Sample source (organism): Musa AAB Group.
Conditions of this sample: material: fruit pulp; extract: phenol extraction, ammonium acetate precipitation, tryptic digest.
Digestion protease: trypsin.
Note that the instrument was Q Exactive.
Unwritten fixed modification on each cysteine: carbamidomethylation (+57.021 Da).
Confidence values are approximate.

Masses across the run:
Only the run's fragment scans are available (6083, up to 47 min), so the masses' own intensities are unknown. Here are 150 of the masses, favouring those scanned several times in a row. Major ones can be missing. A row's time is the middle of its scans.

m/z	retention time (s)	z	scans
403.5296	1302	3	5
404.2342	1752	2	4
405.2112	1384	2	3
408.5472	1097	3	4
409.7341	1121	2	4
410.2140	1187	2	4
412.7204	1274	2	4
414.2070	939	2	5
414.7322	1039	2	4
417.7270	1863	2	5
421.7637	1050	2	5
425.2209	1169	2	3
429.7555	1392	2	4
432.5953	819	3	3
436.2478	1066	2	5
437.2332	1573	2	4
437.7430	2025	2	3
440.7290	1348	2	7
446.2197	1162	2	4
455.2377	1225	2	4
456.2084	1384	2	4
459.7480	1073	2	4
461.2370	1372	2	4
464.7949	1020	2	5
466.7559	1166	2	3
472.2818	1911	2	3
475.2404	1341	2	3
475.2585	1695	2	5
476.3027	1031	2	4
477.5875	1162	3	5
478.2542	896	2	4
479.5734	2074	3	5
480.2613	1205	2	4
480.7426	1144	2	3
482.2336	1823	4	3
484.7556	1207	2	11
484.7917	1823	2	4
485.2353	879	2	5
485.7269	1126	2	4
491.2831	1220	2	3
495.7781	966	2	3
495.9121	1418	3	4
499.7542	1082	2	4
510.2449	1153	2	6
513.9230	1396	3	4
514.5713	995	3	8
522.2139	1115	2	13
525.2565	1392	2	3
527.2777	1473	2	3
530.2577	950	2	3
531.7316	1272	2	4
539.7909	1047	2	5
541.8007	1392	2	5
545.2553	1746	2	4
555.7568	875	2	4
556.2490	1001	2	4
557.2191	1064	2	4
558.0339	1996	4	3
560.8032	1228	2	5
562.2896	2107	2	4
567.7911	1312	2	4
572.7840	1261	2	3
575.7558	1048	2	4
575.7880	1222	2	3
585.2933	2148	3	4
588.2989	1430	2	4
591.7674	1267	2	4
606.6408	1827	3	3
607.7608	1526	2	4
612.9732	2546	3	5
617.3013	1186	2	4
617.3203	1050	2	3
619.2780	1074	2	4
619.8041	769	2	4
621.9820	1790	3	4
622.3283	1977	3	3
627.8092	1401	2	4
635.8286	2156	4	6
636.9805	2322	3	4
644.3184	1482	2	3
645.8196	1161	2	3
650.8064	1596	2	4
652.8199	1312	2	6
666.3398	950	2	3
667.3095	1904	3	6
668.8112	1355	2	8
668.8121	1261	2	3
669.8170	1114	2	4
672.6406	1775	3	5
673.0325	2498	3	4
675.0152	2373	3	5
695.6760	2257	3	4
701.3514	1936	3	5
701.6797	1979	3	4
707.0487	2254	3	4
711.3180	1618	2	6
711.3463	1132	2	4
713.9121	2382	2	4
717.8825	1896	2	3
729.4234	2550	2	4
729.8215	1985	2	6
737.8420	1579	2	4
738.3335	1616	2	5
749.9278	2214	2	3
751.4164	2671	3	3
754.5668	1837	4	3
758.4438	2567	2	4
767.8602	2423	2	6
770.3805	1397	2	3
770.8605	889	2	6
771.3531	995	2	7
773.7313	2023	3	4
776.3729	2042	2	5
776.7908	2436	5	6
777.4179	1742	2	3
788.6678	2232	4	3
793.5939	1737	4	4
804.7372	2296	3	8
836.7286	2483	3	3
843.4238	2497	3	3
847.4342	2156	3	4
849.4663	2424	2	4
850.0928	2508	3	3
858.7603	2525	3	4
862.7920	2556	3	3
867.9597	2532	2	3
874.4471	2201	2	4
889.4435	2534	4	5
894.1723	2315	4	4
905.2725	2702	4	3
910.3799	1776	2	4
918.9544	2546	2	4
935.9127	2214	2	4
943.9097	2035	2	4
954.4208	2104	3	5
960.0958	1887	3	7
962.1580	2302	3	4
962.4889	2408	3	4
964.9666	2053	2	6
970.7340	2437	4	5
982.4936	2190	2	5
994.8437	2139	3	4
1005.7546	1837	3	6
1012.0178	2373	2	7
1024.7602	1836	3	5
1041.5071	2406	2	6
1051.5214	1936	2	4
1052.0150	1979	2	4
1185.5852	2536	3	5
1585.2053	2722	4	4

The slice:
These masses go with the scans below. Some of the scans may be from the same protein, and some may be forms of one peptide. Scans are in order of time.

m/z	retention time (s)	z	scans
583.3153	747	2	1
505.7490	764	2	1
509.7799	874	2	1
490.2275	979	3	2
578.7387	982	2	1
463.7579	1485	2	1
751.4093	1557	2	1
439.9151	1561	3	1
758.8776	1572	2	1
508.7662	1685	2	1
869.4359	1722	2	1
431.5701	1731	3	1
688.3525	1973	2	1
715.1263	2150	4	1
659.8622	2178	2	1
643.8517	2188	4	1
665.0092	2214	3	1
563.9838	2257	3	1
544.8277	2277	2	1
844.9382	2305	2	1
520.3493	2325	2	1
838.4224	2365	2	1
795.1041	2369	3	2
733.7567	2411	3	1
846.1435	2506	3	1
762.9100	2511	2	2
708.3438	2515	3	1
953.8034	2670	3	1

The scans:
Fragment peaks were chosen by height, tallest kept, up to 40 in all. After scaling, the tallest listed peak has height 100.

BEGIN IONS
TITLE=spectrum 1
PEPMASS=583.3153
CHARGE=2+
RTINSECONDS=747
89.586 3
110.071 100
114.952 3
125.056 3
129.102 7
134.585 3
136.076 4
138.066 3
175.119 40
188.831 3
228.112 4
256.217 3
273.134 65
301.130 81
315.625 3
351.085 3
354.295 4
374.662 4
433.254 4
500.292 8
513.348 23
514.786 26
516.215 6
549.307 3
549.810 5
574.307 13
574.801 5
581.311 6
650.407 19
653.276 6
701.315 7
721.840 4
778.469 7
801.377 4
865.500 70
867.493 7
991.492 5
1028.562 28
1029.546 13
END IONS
Best match: HYSQHPIKR
Conf.: 99%
Fragment annotation: 110.071 -> Imm-H, 136.076 -> Imm-Y, 175.119 -> y1, 273.134 -> a2, 301.130 -> b2, 433.254 -> y7^2, 513.348 -> y4, 514.786 -> y8^2, 516.215 -> b4, 574.307 -> parent-H2O^2, 574.801 -> parent-NH3^2, 650.407 -> y5, 653.276 -> b5, 778.469 -> y6, 865.500 -> y7, 991.492 -> b8, 1028.562 -> y8

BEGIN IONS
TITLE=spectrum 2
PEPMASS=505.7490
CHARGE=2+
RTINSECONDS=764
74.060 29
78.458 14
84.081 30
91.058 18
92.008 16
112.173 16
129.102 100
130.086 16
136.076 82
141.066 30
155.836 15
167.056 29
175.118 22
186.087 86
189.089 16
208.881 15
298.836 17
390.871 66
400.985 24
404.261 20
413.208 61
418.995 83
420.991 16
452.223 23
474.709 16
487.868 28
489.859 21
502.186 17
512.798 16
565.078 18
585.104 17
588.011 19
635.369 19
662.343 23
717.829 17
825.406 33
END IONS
Best match: ANYEETKR
Conf.: 95%
Fragment annotation: 74.060 -> Imm-T, 84.081 -> Imm-K-NH3, 136.076 -> Imm-Y, 175.118 -> y1, 186.087 -> b2, 404.261 -> y3, 413.208 -> y6^2, 662.343 -> y5, 825.406 -> y6

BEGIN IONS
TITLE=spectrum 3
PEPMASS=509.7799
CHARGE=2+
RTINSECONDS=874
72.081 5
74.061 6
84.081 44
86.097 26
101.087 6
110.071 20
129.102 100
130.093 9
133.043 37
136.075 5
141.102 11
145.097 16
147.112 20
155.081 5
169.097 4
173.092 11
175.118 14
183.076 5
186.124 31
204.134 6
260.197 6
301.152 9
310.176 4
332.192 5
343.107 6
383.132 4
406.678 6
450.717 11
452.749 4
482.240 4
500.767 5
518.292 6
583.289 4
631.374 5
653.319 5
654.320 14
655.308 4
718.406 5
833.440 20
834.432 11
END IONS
Best match: GKDSLSVQGK
Conf.: 98%
Fragment annotation: 72.081 -> Imm-V, 84.081 -> Imm-K-NH3, 86.097 -> Imm-L/I, 129.102 -> y1-H2O, 147.112 -> y1, 169.097 -> b2-NH3, 186.124 -> b2, 204.134 -> y2, 301.152 -> b3, 332.192 -> y3, 500.767 -> parent-H2O^2, 518.292 -> y5, 631.374 -> y6, 718.406 -> y7, 833.440 -> y8

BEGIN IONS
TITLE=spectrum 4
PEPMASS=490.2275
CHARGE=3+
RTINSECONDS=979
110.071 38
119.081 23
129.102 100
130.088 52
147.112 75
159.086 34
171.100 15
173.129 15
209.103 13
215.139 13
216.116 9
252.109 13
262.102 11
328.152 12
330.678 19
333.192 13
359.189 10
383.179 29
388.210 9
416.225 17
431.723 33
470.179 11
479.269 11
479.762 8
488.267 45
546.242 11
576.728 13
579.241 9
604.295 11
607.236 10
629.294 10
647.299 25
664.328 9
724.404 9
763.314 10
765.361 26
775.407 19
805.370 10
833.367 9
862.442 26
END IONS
Best match: TCHAHPTMSEAVK
Conf.: 99%
Fragment annotation: 110.071 -> Imm-H, 129.102 -> y1-H2O, 130.088 -> y1-NH3, 147.112 -> y1, 431.723 -> y8^2, 470.179 -> b4, 576.728 -> b10^2, 579.241 -> a5, 604.295 -> y11^2, 607.236 -> b5, 647.299 -> y6-NH3, 664.328 -> y6, 862.442 -> y8

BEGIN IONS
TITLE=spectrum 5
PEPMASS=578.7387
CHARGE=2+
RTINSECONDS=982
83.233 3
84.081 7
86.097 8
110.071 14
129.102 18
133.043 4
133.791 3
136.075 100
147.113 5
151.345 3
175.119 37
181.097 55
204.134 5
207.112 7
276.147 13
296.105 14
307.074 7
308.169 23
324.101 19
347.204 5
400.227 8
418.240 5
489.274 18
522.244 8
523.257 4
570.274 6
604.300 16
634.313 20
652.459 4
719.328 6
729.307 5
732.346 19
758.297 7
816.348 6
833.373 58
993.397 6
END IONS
Best match: YCPEDM(ox)PTK
Conf.: 40%
Fragment annotation: 84.081 -> Imm-K-NH3, 129.102 -> y1-H2O, 133.043 -> Imm-C(cam), 136.075 -> Imm-Y, 147.113 -> y1, 296.105 -> a2, 324.101 -> b2, 816.348 -> y7-NH3, 833.373 -> y7, 993.397 -> y8

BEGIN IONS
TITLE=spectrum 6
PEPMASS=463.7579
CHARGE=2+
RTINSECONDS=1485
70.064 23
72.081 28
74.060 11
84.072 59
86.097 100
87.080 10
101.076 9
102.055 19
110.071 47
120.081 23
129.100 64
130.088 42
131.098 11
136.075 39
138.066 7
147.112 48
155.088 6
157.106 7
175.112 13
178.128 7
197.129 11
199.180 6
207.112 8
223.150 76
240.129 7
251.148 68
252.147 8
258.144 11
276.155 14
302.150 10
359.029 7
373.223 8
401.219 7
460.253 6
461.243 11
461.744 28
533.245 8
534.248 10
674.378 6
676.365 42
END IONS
Best match: HLPGFVEK
Conf.: 90%
Fragment annotation: 70.064 -> Imm-P, 72.081 -> Imm-V, 86.097 -> Imm-L/I, 102.055 -> Imm-E, 110.071 -> Imm-H, 120.081 -> Imm-F, 130.088 -> y1-NH3, 147.112 -> y1, 251.148 -> b2, 258.144 -> y2-H2O, 276.155 -> y2, 302.150 -> int(PGF), 401.219 -> int(PGFV), 676.365 -> y6

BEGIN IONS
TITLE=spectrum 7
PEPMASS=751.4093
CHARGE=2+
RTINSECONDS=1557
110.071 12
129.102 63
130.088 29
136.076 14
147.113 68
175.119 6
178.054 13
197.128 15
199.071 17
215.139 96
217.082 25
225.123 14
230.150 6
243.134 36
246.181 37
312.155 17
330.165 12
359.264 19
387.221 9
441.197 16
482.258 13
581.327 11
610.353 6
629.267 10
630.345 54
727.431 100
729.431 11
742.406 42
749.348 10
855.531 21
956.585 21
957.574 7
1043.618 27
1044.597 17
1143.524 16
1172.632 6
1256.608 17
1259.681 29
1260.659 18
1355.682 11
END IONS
Best match: EISESTKPAAELVK
Conf.: 99%
Fragment annotation: 129.102 -> y1-H2O, 130.088 -> y1-NH3, 147.113 -> y1, 199.071 -> int(SE-H2O), 215.139 -> a2, 217.082 -> int(SE), 225.123 -> b2-H2O, 230.150 -> int(TK), 243.134 -> b2, 246.181 -> y2, 312.155 -> b3-H2O, 330.165 -> b3, 359.264 -> y3, 441.197 -> b4-H2O, 482.258 -> int(PAAEL), 581.327 -> int(PAAELV), 629.267 -> b6-H2O, 630.345 -> y12^2, 727.431 -> y7, 742.406 -> parent-H2O^2, 855.531 -> y8, 956.585 -> y9, 1043.618 -> y10, 1172.632 -> y11, 1259.681 -> y12, 1355.682 -> b13

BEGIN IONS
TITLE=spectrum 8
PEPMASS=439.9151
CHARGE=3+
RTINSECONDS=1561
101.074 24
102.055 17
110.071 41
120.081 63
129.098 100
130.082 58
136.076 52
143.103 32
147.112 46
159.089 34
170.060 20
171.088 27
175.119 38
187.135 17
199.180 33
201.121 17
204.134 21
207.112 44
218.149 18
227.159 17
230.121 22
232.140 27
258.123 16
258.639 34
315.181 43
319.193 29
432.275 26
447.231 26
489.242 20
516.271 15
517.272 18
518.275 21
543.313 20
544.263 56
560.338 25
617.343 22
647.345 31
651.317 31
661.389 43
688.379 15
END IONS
Best match: IRNCLTQLTAK
Conf.: 99%
Fragment annotation: 147.112 -> y1, 201.121 -> y2-NH3, 218.149 -> y2, 319.193 -> y3, 432.275 -> y4, 516.271 -> a4, 543.313 -> y5-NH3, 544.263 -> b4, 560.338 -> y5, 661.389 -> y6

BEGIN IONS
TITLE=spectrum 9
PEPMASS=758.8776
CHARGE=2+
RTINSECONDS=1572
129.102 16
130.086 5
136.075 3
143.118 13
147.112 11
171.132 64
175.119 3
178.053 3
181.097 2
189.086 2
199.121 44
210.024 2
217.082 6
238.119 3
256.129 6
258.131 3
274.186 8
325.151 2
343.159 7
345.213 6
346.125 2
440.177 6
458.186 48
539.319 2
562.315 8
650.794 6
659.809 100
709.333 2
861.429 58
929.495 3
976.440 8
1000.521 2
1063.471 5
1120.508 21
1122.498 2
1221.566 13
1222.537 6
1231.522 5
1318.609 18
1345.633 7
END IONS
Best match: VVPTGSDPSDSAGSLK
Conf.: 99%
Fragment annotation: 129.102 -> y1-H2O, 130.086 -> y1-NH3, 147.112 -> y1, 238.119 -> int(PTG-H2O), 256.129 -> int(PTG), 343.159 -> int(PTGS), 458.186 -> int(PTGSD), 562.315 -> y6, 650.794 -> y14-H2O^2, 659.809 -> y14^2, 709.333 -> y15^2, 861.429 -> y9, 976.440 -> y10, 1063.471 -> y11, 1120.508 -> y12, 1221.566 -> y13, 1318.609 -> y14

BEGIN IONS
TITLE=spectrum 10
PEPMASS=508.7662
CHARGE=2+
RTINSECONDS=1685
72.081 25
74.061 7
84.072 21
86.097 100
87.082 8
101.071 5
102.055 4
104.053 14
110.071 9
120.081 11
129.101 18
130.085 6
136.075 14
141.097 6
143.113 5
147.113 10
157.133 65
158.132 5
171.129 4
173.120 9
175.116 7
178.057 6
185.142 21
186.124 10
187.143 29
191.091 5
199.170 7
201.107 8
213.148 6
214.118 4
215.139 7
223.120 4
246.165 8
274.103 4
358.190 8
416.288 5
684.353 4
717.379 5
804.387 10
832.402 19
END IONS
Best match: AIDDADGLVK
Conf.: 90%
Fragment annotation: 72.081 -> Imm-V, 86.097 -> Imm-L/I, 129.101 -> y1-H2O, 130.085 -> y1-NH3, 147.113 -> y1, 157.133 -> a2, 416.288 -> y4, 717.379 -> y7, 832.402 -> y8

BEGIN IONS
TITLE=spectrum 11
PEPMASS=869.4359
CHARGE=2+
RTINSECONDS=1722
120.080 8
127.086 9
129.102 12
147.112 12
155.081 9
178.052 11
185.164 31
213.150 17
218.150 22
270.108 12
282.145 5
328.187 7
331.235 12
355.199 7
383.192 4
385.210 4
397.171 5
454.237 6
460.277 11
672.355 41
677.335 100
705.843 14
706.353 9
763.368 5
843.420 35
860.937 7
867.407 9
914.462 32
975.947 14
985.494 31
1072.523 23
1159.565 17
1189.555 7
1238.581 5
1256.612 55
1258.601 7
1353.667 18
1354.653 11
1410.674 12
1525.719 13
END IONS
Best match: LVDGPPSSAAGNPDEIAK
Conf.: 99%
Fragment annotation: 127.086 -> int(GP-CO), 129.102 -> y1-H2O, 147.112 -> y1, 155.081 -> int(GP), 185.164 -> a2, 218.150 -> y2, 270.108 -> int(DGP), 282.145 -> int(PPS), 328.187 -> b3, 331.235 -> y3, 385.210 -> b4, 460.277 -> y4, 672.355 -> y6, 677.335 -> y14^2, 705.843 -> y15^2, 763.368 -> y16^2, 843.420 -> y8, 860.937 -> parent-NH3^2, 914.462 -> y9, 985.494 -> y10, 1072.523 -> y11, 1159.565 -> y12, 1238.581 -> y13-H2O, 1256.612 -> y13, 1353.667 -> y14, 1410.674 -> y15, 1525.719 -> y16

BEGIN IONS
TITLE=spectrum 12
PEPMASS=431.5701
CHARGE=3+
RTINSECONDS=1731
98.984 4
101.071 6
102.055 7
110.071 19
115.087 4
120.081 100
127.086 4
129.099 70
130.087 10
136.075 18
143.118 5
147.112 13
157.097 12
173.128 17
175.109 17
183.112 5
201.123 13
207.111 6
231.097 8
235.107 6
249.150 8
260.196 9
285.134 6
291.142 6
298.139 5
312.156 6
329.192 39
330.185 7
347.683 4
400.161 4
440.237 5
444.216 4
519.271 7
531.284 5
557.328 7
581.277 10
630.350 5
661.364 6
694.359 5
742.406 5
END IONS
Best match: GVVTEILHDPGR
Conf.: 50%
Other contenders: GVVTEIIHDPGR (50%)
Mass alone cannot separate the I and L versions.
Fragment annotation, taking the likeliest candidate: 102.055 -> Imm-E, 110.071 -> Imm-H, 157.097 -> b2, 291.142 -> y5^2, 329.192 -> y3, 347.683 -> y6^2, 444.216 -> y4, 519.271 -> y9^2, 531.284 -> b10^2, 581.277 -> y5, 694.359 -> y6

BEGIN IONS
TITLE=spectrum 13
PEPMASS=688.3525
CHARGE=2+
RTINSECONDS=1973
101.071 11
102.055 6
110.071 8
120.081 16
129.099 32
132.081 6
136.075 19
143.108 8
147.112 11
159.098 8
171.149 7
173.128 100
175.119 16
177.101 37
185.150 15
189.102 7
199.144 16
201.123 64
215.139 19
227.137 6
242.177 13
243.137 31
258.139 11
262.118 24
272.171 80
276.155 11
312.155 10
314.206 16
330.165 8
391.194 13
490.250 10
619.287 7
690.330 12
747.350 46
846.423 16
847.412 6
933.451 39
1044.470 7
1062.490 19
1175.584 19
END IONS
Best match: SILESVGAEVDEK
Conf.: 99%
Fragment annotation: 102.055 -> Imm-E, 147.112 -> y1, 173.128 -> a2, 201.123 -> b2, 276.155 -> y2, 312.155 -> int(LES-H2O), 314.206 -> b3, 330.165 -> int(LES), 490.250 -> y4, 619.287 -> y5, 690.330 -> y6, 747.350 -> y7, 846.423 -> y8, 933.451 -> y9, 1062.490 -> y10, 1175.584 -> y11

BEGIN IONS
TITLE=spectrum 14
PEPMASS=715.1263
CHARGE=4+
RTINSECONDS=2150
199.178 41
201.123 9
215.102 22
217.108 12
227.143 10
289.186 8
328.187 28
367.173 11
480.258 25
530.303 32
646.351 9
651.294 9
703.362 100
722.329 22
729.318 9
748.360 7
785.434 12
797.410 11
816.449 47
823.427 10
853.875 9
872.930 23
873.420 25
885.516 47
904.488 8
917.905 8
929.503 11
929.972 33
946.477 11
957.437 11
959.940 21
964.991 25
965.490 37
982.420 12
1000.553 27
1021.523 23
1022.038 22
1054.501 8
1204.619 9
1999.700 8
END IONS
Best match: AASHITLECALQTHPNIAIIGEEVAAK
Conf.: 90%
Fragment annotation: 201.123 -> y2-NH3, 289.186 -> y3, 367.173 -> b4, 480.258 -> b5, 646.351 -> y6, 703.362 -> y7, 816.449 -> y8, 823.427 -> b8, 872.930 -> b16^2, 929.503 -> y26^3, 964.991 -> b18^2, 965.490 -> b18^2 iso1, 1000.553 -> y10, 1021.523 -> b19^2, 1054.501 -> b10

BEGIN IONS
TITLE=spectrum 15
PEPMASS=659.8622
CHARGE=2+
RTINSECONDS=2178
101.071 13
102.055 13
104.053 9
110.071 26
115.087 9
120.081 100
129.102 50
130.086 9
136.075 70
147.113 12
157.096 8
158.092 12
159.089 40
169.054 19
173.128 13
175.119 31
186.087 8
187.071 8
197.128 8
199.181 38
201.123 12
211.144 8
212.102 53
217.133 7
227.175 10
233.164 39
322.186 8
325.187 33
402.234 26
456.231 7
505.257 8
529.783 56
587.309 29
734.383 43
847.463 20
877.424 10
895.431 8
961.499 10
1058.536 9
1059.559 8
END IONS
Best match: LFPNLFGQPSAK
Conf.: 98%
Fragment annotation: 101.071 -> Imm-Q, 120.081 -> Imm-F, 129.102 -> y1-H2O, 130.086 -> y1-NH3, 147.113 -> y1, 201.123 -> y2-NH3, 233.164 -> a2, 325.187 -> int(PNL), 402.234 -> y4, 529.783 -> y10^2, 587.309 -> y6, 734.383 -> y7, 847.463 -> y8, 961.499 -> y9

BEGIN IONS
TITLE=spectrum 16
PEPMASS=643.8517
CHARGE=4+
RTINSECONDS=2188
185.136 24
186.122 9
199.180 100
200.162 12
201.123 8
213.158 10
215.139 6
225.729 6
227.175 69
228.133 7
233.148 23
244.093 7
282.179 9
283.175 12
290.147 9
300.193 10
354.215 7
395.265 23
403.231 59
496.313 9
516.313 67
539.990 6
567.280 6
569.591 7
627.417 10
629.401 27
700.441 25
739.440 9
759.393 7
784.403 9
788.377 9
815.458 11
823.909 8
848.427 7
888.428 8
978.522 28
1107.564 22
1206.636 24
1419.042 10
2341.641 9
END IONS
Best match: LLAPGKVSEDDKLVEYDALLLDR
Conf.: 99%
Fragment annotation: 186.122 -> int(GK), 199.180 -> a2, 213.158 -> int(LV), 227.175 -> b2, 282.179 -> b6-NH3^2, 283.175 -> int(PGK), 290.147 -> y2, 354.215 -> int(APGK), 395.265 -> b4, 403.231 -> y3, 516.313 -> y4, 629.401 -> y5, 700.441 -> y6, 815.458 -> y7, 978.522 -> y8, 1107.564 -> y9, 1206.636 -> y10

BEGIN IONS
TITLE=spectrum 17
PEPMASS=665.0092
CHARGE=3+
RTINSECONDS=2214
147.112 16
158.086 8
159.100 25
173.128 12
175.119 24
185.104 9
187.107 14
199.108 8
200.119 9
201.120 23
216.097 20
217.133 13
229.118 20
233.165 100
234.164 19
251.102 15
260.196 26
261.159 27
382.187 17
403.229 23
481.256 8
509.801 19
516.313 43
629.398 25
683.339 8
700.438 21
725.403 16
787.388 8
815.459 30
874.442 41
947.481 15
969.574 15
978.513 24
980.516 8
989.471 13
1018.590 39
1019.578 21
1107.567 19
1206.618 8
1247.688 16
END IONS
Compared with scan 16, the neutral mass is about 579.37 Da lighter. Shared peaks include that scan's y3, y4, y5, y6, y7, y8, y9 and y10.
Best match: VSEDDKLVEYDALLLDR
Conf.: 99%
Fragment annotation: 175.119 -> y1, 187.107 -> b2, 403.229 -> y3, 481.256 -> y8-NH3^2, 516.313 -> y4, 629.398 -> y5, 700.438 -> y6, 787.388 -> b7, 815.459 -> y7, 947.481 -> y16^2, 978.513 -> y8, 1107.567 -> y9, 1206.618 -> y10

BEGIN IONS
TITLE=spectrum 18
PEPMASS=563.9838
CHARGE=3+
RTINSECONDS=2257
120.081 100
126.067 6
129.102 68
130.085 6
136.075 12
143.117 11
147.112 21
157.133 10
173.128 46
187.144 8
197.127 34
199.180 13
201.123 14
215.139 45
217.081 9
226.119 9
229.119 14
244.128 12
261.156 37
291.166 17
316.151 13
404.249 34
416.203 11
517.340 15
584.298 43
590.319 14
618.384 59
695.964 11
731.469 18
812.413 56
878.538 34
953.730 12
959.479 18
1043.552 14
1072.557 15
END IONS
Best match: VCRPAVEFLTLLGSK
Conf.: 99%
Fragment annotation: 120.081 -> Imm-F, 129.102 -> y1-H2O, 130.085 -> y1-NH3, 147.112 -> y1, 187.144 -> int(LT-CO), 197.127 -> int(LT-H2O), 201.123 -> int(VE-CO), 215.139 -> int(LT), 229.119 -> int(VE), 291.166 -> y3, 404.249 -> y4, 416.203 -> b3, 517.340 -> y5, 584.298 -> b5, 618.384 -> y6, 731.469 -> y7, 812.413 -> b7, 878.538 -> y8, 959.479 -> b8, 1072.557 -> b9

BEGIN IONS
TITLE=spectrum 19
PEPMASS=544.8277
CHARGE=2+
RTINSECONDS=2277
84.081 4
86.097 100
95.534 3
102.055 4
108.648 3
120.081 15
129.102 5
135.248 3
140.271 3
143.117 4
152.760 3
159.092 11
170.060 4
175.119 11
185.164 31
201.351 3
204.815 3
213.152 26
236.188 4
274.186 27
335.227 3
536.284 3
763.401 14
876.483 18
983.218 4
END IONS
Best match: IVINIFDVR
Conf.: 99%
Fragment annotation: 86.097 -> Imm-L/I, 120.081 -> Imm-F, 175.119 -> y1, 185.164 -> a2, 274.186 -> y2, 536.284 -> y4, 763.401 -> y6, 876.483 -> y7

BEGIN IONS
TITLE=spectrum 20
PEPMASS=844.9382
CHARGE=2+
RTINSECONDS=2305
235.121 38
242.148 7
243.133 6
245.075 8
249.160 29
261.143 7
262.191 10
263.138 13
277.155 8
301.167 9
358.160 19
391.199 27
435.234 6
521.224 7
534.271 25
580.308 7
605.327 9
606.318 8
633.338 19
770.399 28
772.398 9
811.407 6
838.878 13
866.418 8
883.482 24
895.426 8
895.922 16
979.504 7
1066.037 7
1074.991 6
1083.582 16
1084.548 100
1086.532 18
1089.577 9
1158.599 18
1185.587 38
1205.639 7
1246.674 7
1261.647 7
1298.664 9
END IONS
Best match: YVQLTPEFIYPYR
Conf.: 90%
Fragment annotation: 263.138 -> b2, 391.199 -> b3, 435.234 -> y3, 534.271 -> y8-NH3^2, 605.327 -> b5, 1084.548 -> y8, 1185.587 -> y9, 1298.664 -> y10

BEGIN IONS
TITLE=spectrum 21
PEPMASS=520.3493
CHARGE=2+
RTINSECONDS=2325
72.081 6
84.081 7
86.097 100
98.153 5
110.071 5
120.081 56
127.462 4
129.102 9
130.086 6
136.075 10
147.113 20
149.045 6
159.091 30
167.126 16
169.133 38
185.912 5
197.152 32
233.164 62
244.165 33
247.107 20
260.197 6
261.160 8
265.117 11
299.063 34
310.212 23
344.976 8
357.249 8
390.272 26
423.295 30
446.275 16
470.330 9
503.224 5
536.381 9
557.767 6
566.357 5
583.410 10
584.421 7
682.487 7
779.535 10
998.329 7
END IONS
Best match: LFPVILLPK
Conf.: 99%
Fragment annotation: 72.081 -> Imm-V, 84.081 -> Imm-K-NH3, 86.097 -> Imm-L/I, 120.081 -> Imm-F, 129.102 -> y1-H2O, 130.086 -> y1-NH3, 147.113 -> y1, 233.164 -> a2, 244.165 -> y2, 261.160 -> b2, 310.212 -> int(PVI), 357.249 -> y3, 390.272 -> y7^2, 423.295 -> int(PVIL), 470.330 -> y4, 536.381 -> int(PVILL), 583.410 -> y5, 682.487 -> y6, 779.535 -> y7

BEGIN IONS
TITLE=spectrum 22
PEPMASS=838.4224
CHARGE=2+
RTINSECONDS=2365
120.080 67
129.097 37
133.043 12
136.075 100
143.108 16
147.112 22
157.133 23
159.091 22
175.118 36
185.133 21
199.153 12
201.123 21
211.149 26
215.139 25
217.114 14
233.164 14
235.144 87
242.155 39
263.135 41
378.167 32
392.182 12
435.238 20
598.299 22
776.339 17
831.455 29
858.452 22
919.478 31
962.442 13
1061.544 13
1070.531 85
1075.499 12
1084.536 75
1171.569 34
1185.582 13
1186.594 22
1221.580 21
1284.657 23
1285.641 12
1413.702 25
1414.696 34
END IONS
Best match: YVELTPDFIYPYR
Conf.: 99%
Fragment annotation: 120.080 -> Imm-F, 136.075 -> Imm-Y, 175.118 -> y1, 215.139 -> int(LT), 235.144 -> a2, 263.135 -> b2, 392.182 -> b3, 435.238 -> y3, 598.299 -> y4, 858.452 -> y6, 1070.531 -> y8, 1171.569 -> y9, 1284.657 -> y10, 1413.702 -> y11, 1414.696 -> y11 iso1

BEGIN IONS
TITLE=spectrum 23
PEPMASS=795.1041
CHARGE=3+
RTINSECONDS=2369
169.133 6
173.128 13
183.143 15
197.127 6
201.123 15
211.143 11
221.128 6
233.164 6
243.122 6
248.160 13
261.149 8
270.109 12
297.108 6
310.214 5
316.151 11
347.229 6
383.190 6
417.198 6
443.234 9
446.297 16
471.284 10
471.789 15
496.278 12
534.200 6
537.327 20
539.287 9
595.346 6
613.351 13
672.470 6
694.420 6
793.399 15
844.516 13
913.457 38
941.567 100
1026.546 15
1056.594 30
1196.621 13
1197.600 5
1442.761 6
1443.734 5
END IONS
Best match: KLEELGNELTSLDPGDLIVVTK
Conf.: 90%
Fragment annotation: 173.128 -> int(SL-CO), 201.123 -> int(SL), 248.160 -> y2, 270.109 -> int(DPG), 316.151 -> int(SLD), 347.229 -> y3, 383.190 -> int(LDPG), 417.198 -> int(TSLD), 446.297 -> y4, 471.284 -> y9^2, 496.278 -> int(PGDLI), 595.346 -> b5-H2O, 613.351 -> b5, 672.470 -> y6, 844.516 -> y8, 913.457 -> b8, 941.567 -> y9, 1026.546 -> b9, 1056.594 -> y10, 1196.621 -> b11-H2O, 1197.600 -> b11-NH3

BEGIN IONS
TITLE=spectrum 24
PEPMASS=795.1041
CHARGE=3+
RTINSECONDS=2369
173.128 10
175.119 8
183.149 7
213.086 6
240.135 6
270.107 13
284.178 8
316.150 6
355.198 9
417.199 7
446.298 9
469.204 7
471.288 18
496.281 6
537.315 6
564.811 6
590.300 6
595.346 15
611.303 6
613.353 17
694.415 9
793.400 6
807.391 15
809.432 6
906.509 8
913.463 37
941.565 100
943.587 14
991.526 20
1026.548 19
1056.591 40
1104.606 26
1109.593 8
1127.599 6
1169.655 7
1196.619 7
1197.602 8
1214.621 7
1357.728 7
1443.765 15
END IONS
The same precursor as scan 23 and at about the same time. The peaks in common include that scan's b5, b8, b9, y4, y9, y9^2 and y10.
Best match: KLEELGNELTSLDPGDLIVVTK
Conf.: 90%
Fragment annotation: 213.086 -> int(DP), 270.107 -> int(DPG), 316.150 -> int(SLD), 417.199 -> int(TSLD), 446.298 -> y4, 471.288 -> y9^2, 595.346 -> b5-H2O, 613.353 -> b5, 913.463 -> b8, 941.565 -> y9, 1026.548 -> b9, 1056.591 -> y10, 1109.593 -> b10-H2O, 1127.599 -> b10, 1196.619 -> b11-H2O, 1197.602 -> b11-NH3, 1214.621 -> b11

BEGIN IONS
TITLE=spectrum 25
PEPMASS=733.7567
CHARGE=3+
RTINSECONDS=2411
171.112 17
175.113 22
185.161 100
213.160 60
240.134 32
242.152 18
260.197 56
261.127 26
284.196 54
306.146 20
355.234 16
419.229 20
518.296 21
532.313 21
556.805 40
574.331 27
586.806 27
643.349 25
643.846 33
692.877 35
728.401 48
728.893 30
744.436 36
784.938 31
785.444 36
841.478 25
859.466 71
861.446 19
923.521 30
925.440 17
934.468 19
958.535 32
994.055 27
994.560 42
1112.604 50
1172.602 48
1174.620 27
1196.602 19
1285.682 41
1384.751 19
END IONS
Best match: VIAAYLLAVLGGNTRPSAGDLK
Conf.: 90%
Fragment annotation: 171.112 -> int(AV), 213.160 -> b2, 260.197 -> y2, 284.196 -> b3, 306.146 -> int(AAY), 355.234 -> b4, 419.229 -> int(IAAY), 518.296 -> b5, 586.806 -> y12^2, 643.349 -> y13^2, 643.846 -> y13^2 iso1, 692.877 -> y14^2, 728.401 -> y15^2, 784.938 -> y16^2, 785.444 -> y16^2 iso1, 841.478 -> y17^2, 958.535 -> y19^2, 994.055 -> y20^2, 994.560 -> y20^2 iso1, 1172.602 -> y12, 1285.682 -> y13, 1384.751 -> y14

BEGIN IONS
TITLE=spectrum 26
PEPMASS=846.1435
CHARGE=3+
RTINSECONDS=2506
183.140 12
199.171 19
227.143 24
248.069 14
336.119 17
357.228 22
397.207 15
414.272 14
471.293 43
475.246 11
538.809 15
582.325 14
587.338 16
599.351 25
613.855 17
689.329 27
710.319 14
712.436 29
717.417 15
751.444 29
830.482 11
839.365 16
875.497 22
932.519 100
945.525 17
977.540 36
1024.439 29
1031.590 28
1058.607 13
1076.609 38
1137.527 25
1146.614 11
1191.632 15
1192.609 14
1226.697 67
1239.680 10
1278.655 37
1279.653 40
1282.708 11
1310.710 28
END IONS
Best match: GVVRPLEPEVYAPALDILEASGIK
Conf.: 90%
Fragment annotation: 397.207 -> int(PALD), 538.809 -> b10^2, 613.855 -> y12^2, 717.417 -> y7, 751.444 -> b7, 945.525 -> y9, 977.540 -> b9, 1058.607 -> y10, 1076.609 -> b10, 1226.697 -> y12, 1239.680 -> b11, 1282.708 -> a12, 1310.710 -> b12

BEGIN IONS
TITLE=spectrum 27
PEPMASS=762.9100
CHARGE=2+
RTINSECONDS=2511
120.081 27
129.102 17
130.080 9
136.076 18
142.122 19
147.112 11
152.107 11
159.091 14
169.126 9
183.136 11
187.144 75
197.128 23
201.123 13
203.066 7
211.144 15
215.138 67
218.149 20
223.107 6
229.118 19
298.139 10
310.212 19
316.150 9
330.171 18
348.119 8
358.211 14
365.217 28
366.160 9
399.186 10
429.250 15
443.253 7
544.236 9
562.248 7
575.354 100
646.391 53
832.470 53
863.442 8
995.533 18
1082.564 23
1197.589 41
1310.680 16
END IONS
Best match: LTIDSYWAPLFAK
Conf.: 99%
Fragment annotation: 120.081 -> Imm-F, 129.102 -> y1-H2O, 136.076 -> Imm-Y, 147.112 -> y1, 159.091 -> Imm-W, 187.144 -> a2, 197.128 -> b2-H2O, 201.123 -> y2-NH3, 203.066 -> int(DS), 211.144 -> int(PL), 215.138 -> b2, 218.149 -> y2, 229.118 -> int(ID), 298.139 -> int(IDS-H2O), 310.212 -> b3-H2O, 316.150 -> int(IDS), 358.211 -> int(PLF), 365.217 -> y3, 429.250 -> int(APLF), 443.253 -> b4, 575.354 -> y5, 646.391 -> y6, 832.470 -> y7, 995.533 -> y8, 1082.564 -> y9, 1197.589 -> y10, 1310.680 -> y11

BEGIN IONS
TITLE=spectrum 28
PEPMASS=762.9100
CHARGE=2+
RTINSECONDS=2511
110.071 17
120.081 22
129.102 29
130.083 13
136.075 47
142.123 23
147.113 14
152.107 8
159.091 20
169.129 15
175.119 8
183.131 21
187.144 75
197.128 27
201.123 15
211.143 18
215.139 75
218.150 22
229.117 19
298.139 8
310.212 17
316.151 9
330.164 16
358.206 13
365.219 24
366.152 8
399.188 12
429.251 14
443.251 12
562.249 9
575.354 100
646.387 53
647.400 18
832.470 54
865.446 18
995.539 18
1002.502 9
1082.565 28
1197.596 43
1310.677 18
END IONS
Same precursor as scan 27 and at about the same time. Recurring here: scan 27's y3, y5, y6, y7, y8, y9, y10 and y11.
Best match: LTIDSYWAPLFAK
Conf.: 99%
Fragment annotation: 120.081 -> Imm-F, 129.102 -> y1-H2O, 136.075 -> Imm-Y, 147.113 -> y1, 159.091 -> Imm-W, 187.144 -> a2, 197.128 -> b2-H2O, 201.123 -> y2-NH3, 211.143 -> int(PL), 215.139 -> b2, 218.150 -> y2, 229.117 -> int(ID), 298.139 -> int(IDS-H2O), 310.212 -> b3-H2O, 316.151 -> int(IDS), 330.164 -> int(TID), 365.219 -> y3, 429.251 -> int(APLF), 443.251 -> b4, 575.354 -> y5, 646.387 -> y6, 832.470 -> y7, 995.539 -> y8, 1082.565 -> y9, 1197.596 -> y10, 1310.677 -> y11

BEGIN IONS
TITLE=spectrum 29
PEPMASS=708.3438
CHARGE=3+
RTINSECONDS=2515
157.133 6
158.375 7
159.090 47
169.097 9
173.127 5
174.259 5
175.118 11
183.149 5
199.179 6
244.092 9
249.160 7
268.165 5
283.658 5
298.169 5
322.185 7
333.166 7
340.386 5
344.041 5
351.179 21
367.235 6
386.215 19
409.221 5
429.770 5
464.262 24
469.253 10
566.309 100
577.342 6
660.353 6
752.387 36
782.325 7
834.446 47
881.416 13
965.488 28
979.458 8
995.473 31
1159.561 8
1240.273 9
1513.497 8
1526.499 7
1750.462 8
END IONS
Best match: NVHILQEMYNEWPFFR
Conf.: 99%
Fragment annotation: 159.090 -> Imm-W, 175.118 -> y1, 244.092 -> int(NE), 283.658 -> y4^2, 322.185 -> y2, 333.166 -> b3-H2O, 351.179 -> b3, 464.262 -> b4, 469.253 -> y3, 566.309 -> y4, 577.342 -> b5, 752.387 -> y5, 834.446 -> b7, 881.416 -> y6, 965.488 -> b8, 995.473 -> y7

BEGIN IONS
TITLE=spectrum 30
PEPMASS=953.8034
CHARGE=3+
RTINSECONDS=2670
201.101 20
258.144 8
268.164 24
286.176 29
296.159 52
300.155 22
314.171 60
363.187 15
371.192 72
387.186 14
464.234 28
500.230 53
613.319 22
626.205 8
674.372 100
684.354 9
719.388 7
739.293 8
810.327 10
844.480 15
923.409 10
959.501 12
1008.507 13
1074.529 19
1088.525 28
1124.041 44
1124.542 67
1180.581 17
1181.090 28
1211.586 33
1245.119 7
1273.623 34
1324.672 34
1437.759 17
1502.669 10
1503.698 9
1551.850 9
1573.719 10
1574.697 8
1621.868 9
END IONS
Best match: (ac)-ASIGELACCYAALILHDDGIPITSEK
Conf.: 99%
Fragment annotation: 258.144 -> y2-H2O, 268.164 -> int(GIP), 286.176 -> a3, 296.159 -> b3-H2O, 300.155 -> int(IGE), 314.171 -> b3, 363.187 -> y3, 371.192 -> b4, 387.186 -> int(SIGE), 464.234 -> y4, 500.230 -> b5, 613.319 -> b6, 674.372 -> y6, 684.354 -> b7, 719.388 -> y13^2, 844.480 -> y8, 959.501 -> y9, 1008.507 -> y18^2, 1074.529 -> y10, 1088.525 -> y19^2, 1124.041 -> y20^2, 1124.542 -> y20^2 iso1, 1180.581 -> y21^2, 1181.090 -> y21^2 iso1, 1211.586 -> y11, 1273.623 -> y23^2, 1324.672 -> y12, 1437.759 -> y13, 1621.868 -> y15

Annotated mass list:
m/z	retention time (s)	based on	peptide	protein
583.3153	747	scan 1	HYSQHPIKR	(wild Malaysian banana) hypothetical protein (A0A8D7F9K4)
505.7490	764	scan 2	ANYEETKR	phosphoenolpyruvate carboxylase (A0A804IMB3)
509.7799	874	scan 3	GKDSLSVQGK	(wild Malaysian banana) hypothetical protein (A0A8D7F9K4)
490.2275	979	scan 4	TCHAHPTMSEAVK	Dihydrolipoyl dehydrogenase (A0A804L753)
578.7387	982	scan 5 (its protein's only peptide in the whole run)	YCPEDM(ox)PTK (only a guess)	(wild Malaysian banana) hypothetical protein (A0A804I238), if the peptide is right (rests on one peptide)
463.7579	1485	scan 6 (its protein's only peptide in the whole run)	HLPGFVEK	Glutaredoxin-dependent peroxiredoxin (A0A804J631) (rests on one peptide)
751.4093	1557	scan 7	EISESTKPAAELVK	phosphoenolpyruvate carboxylase (A0A804IMB3)
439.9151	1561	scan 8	IRNCLTQLTAK	phosphoenolpyruvate carboxylase (A0A804IMB3)
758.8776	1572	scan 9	VVPTGSDPSDSAGSLK	PFP-BETA
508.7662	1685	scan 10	AIDDADGLVK	Dihydrolipoyl dehydrogenase (A0A804L753)
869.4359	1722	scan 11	LVDGPPSSAAGNPDEIAK	PFP-BETA
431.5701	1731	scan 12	GVVTEILHDPGR (I or L uncertain)	(wild Malaysian banana) hypothetical protein (A0A804LA47)
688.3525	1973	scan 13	SILESVGAEVDEK	(wild Malaysian banana) hypothetical protein (A0A804IIS2)
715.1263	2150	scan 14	AASHITLECALQTHPNIAIIGEEVAAK	PFP-BETA
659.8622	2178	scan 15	LFPNLFGQPSAK	PFP-BETA
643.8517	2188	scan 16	LLAPGKVSEDDKLVEYDALLLDR	phosphoenolpyruvate carboxylase (A0A804IMB3)
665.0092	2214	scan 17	VSEDDKLVEYDALLLDR	phosphoenolpyruvate carboxylase (A0A804IMB3)
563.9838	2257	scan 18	VCRPAVEFLTLLGSK	(wild Malaysian banana) hypothetical protein (A0A804KZD9)
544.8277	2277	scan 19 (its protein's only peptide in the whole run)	IVINIFDVR	Eukaryotic translation initiation factor 3 subunit B (A0A8D7FP12) (rests on one peptide)
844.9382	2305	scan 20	YVQLTPEFIYPYR	PFP-BETA
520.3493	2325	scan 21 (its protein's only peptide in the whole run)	LFPVILLPK	Adenosine kinase (A0A8D7A7N3) (rests on one peptide)
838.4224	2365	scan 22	YVELTPDFIYPYR	a variant or close relative of PFP-BETA
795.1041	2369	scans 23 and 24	KLEELGNELTSLDPGDLIVVTK	phosphoenolpyruvate carboxylase (A0A804IMB3)
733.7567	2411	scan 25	VIAAYLLAVLGGNTRPSAGDLK	(wild Malaysian banana) hypothetical protein (A0A804IIS2)
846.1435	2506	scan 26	GVVRPLEPEVYAPALDILEASGIK	(wild Malaysian banana) hypothetical protein (A0A804KZD9)
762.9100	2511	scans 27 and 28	LTIDSYWAPLFAK	(wild Malaysian banana) hypothetical protein (A0A804IAV8)
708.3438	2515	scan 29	NVHILQEMYNEWPFFR	phosphoenolpyruvate carboxylase (A0A804IMB3)
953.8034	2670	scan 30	(ac)-ASIGELACCYAALILHDDGIPITSEK	(wild Malaysian banana) hypothetical protein (A0A804IAV8)

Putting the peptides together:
- Scans 1 and 3: 2 peptides of (wild Malaysian banana) hypothetical protein (GSMUA_177250.1, A0A8D7F9K4, Musa acuminata). These scans cover residues 40-49 and 88-96 of its 114 residues.
- Scans 2, 7, 8, 16, 17, 23, 24 and 29: 7 peptides of phosphoenolpyruvate carboxylase (GSMUA_113330.1, A0A804IMB3, Musa acuminata). These scans cover residues 16-38, 73-94, 186-196, 800-815, 854-861 and 920-933 of its 963 residues.
- Scans 4 and 10: 2 peptides of Dihydrolipoyl dehydrogenase (GSMUA_12360.1, A0A804L753, Musa acuminata). These scans cover residues 424-433 and 476-488 of its 501 residues.
- Scans 9, 11, 14, 15, 20 and 22: 6 peptides of Pyrophosphate--fructose 6-phosphate 1-phosphotransferase subunit beta (PFP-BETA, A0A804K9V3, Musa acuminata) or of its close relatives.
- Scans 13 and 25: 2 peptides of (wild Malaysian banana) hypothetical protein (GSMUA_186350.1, A0A804IIS2, Musa acuminata). These scans cover residues 3-37 of its 112 residues.
- Scans 18 and 26: 2 peptides of (wild Malaysian banana) hypothetical protein (GSMUA_325950.1, A0A804KZD9, Musa acuminata). These scans cover residues 594-608 and 1037-1060 of its 1068 residues.
- Scans 27, 28 and 30: 2 peptides of (wild Malaysian banana) hypothetical protein (GSMUA_214230.1, A0A804IAV8, Musa acuminata). These scans cover residues 2-27 and 37-49 of its 113 residues.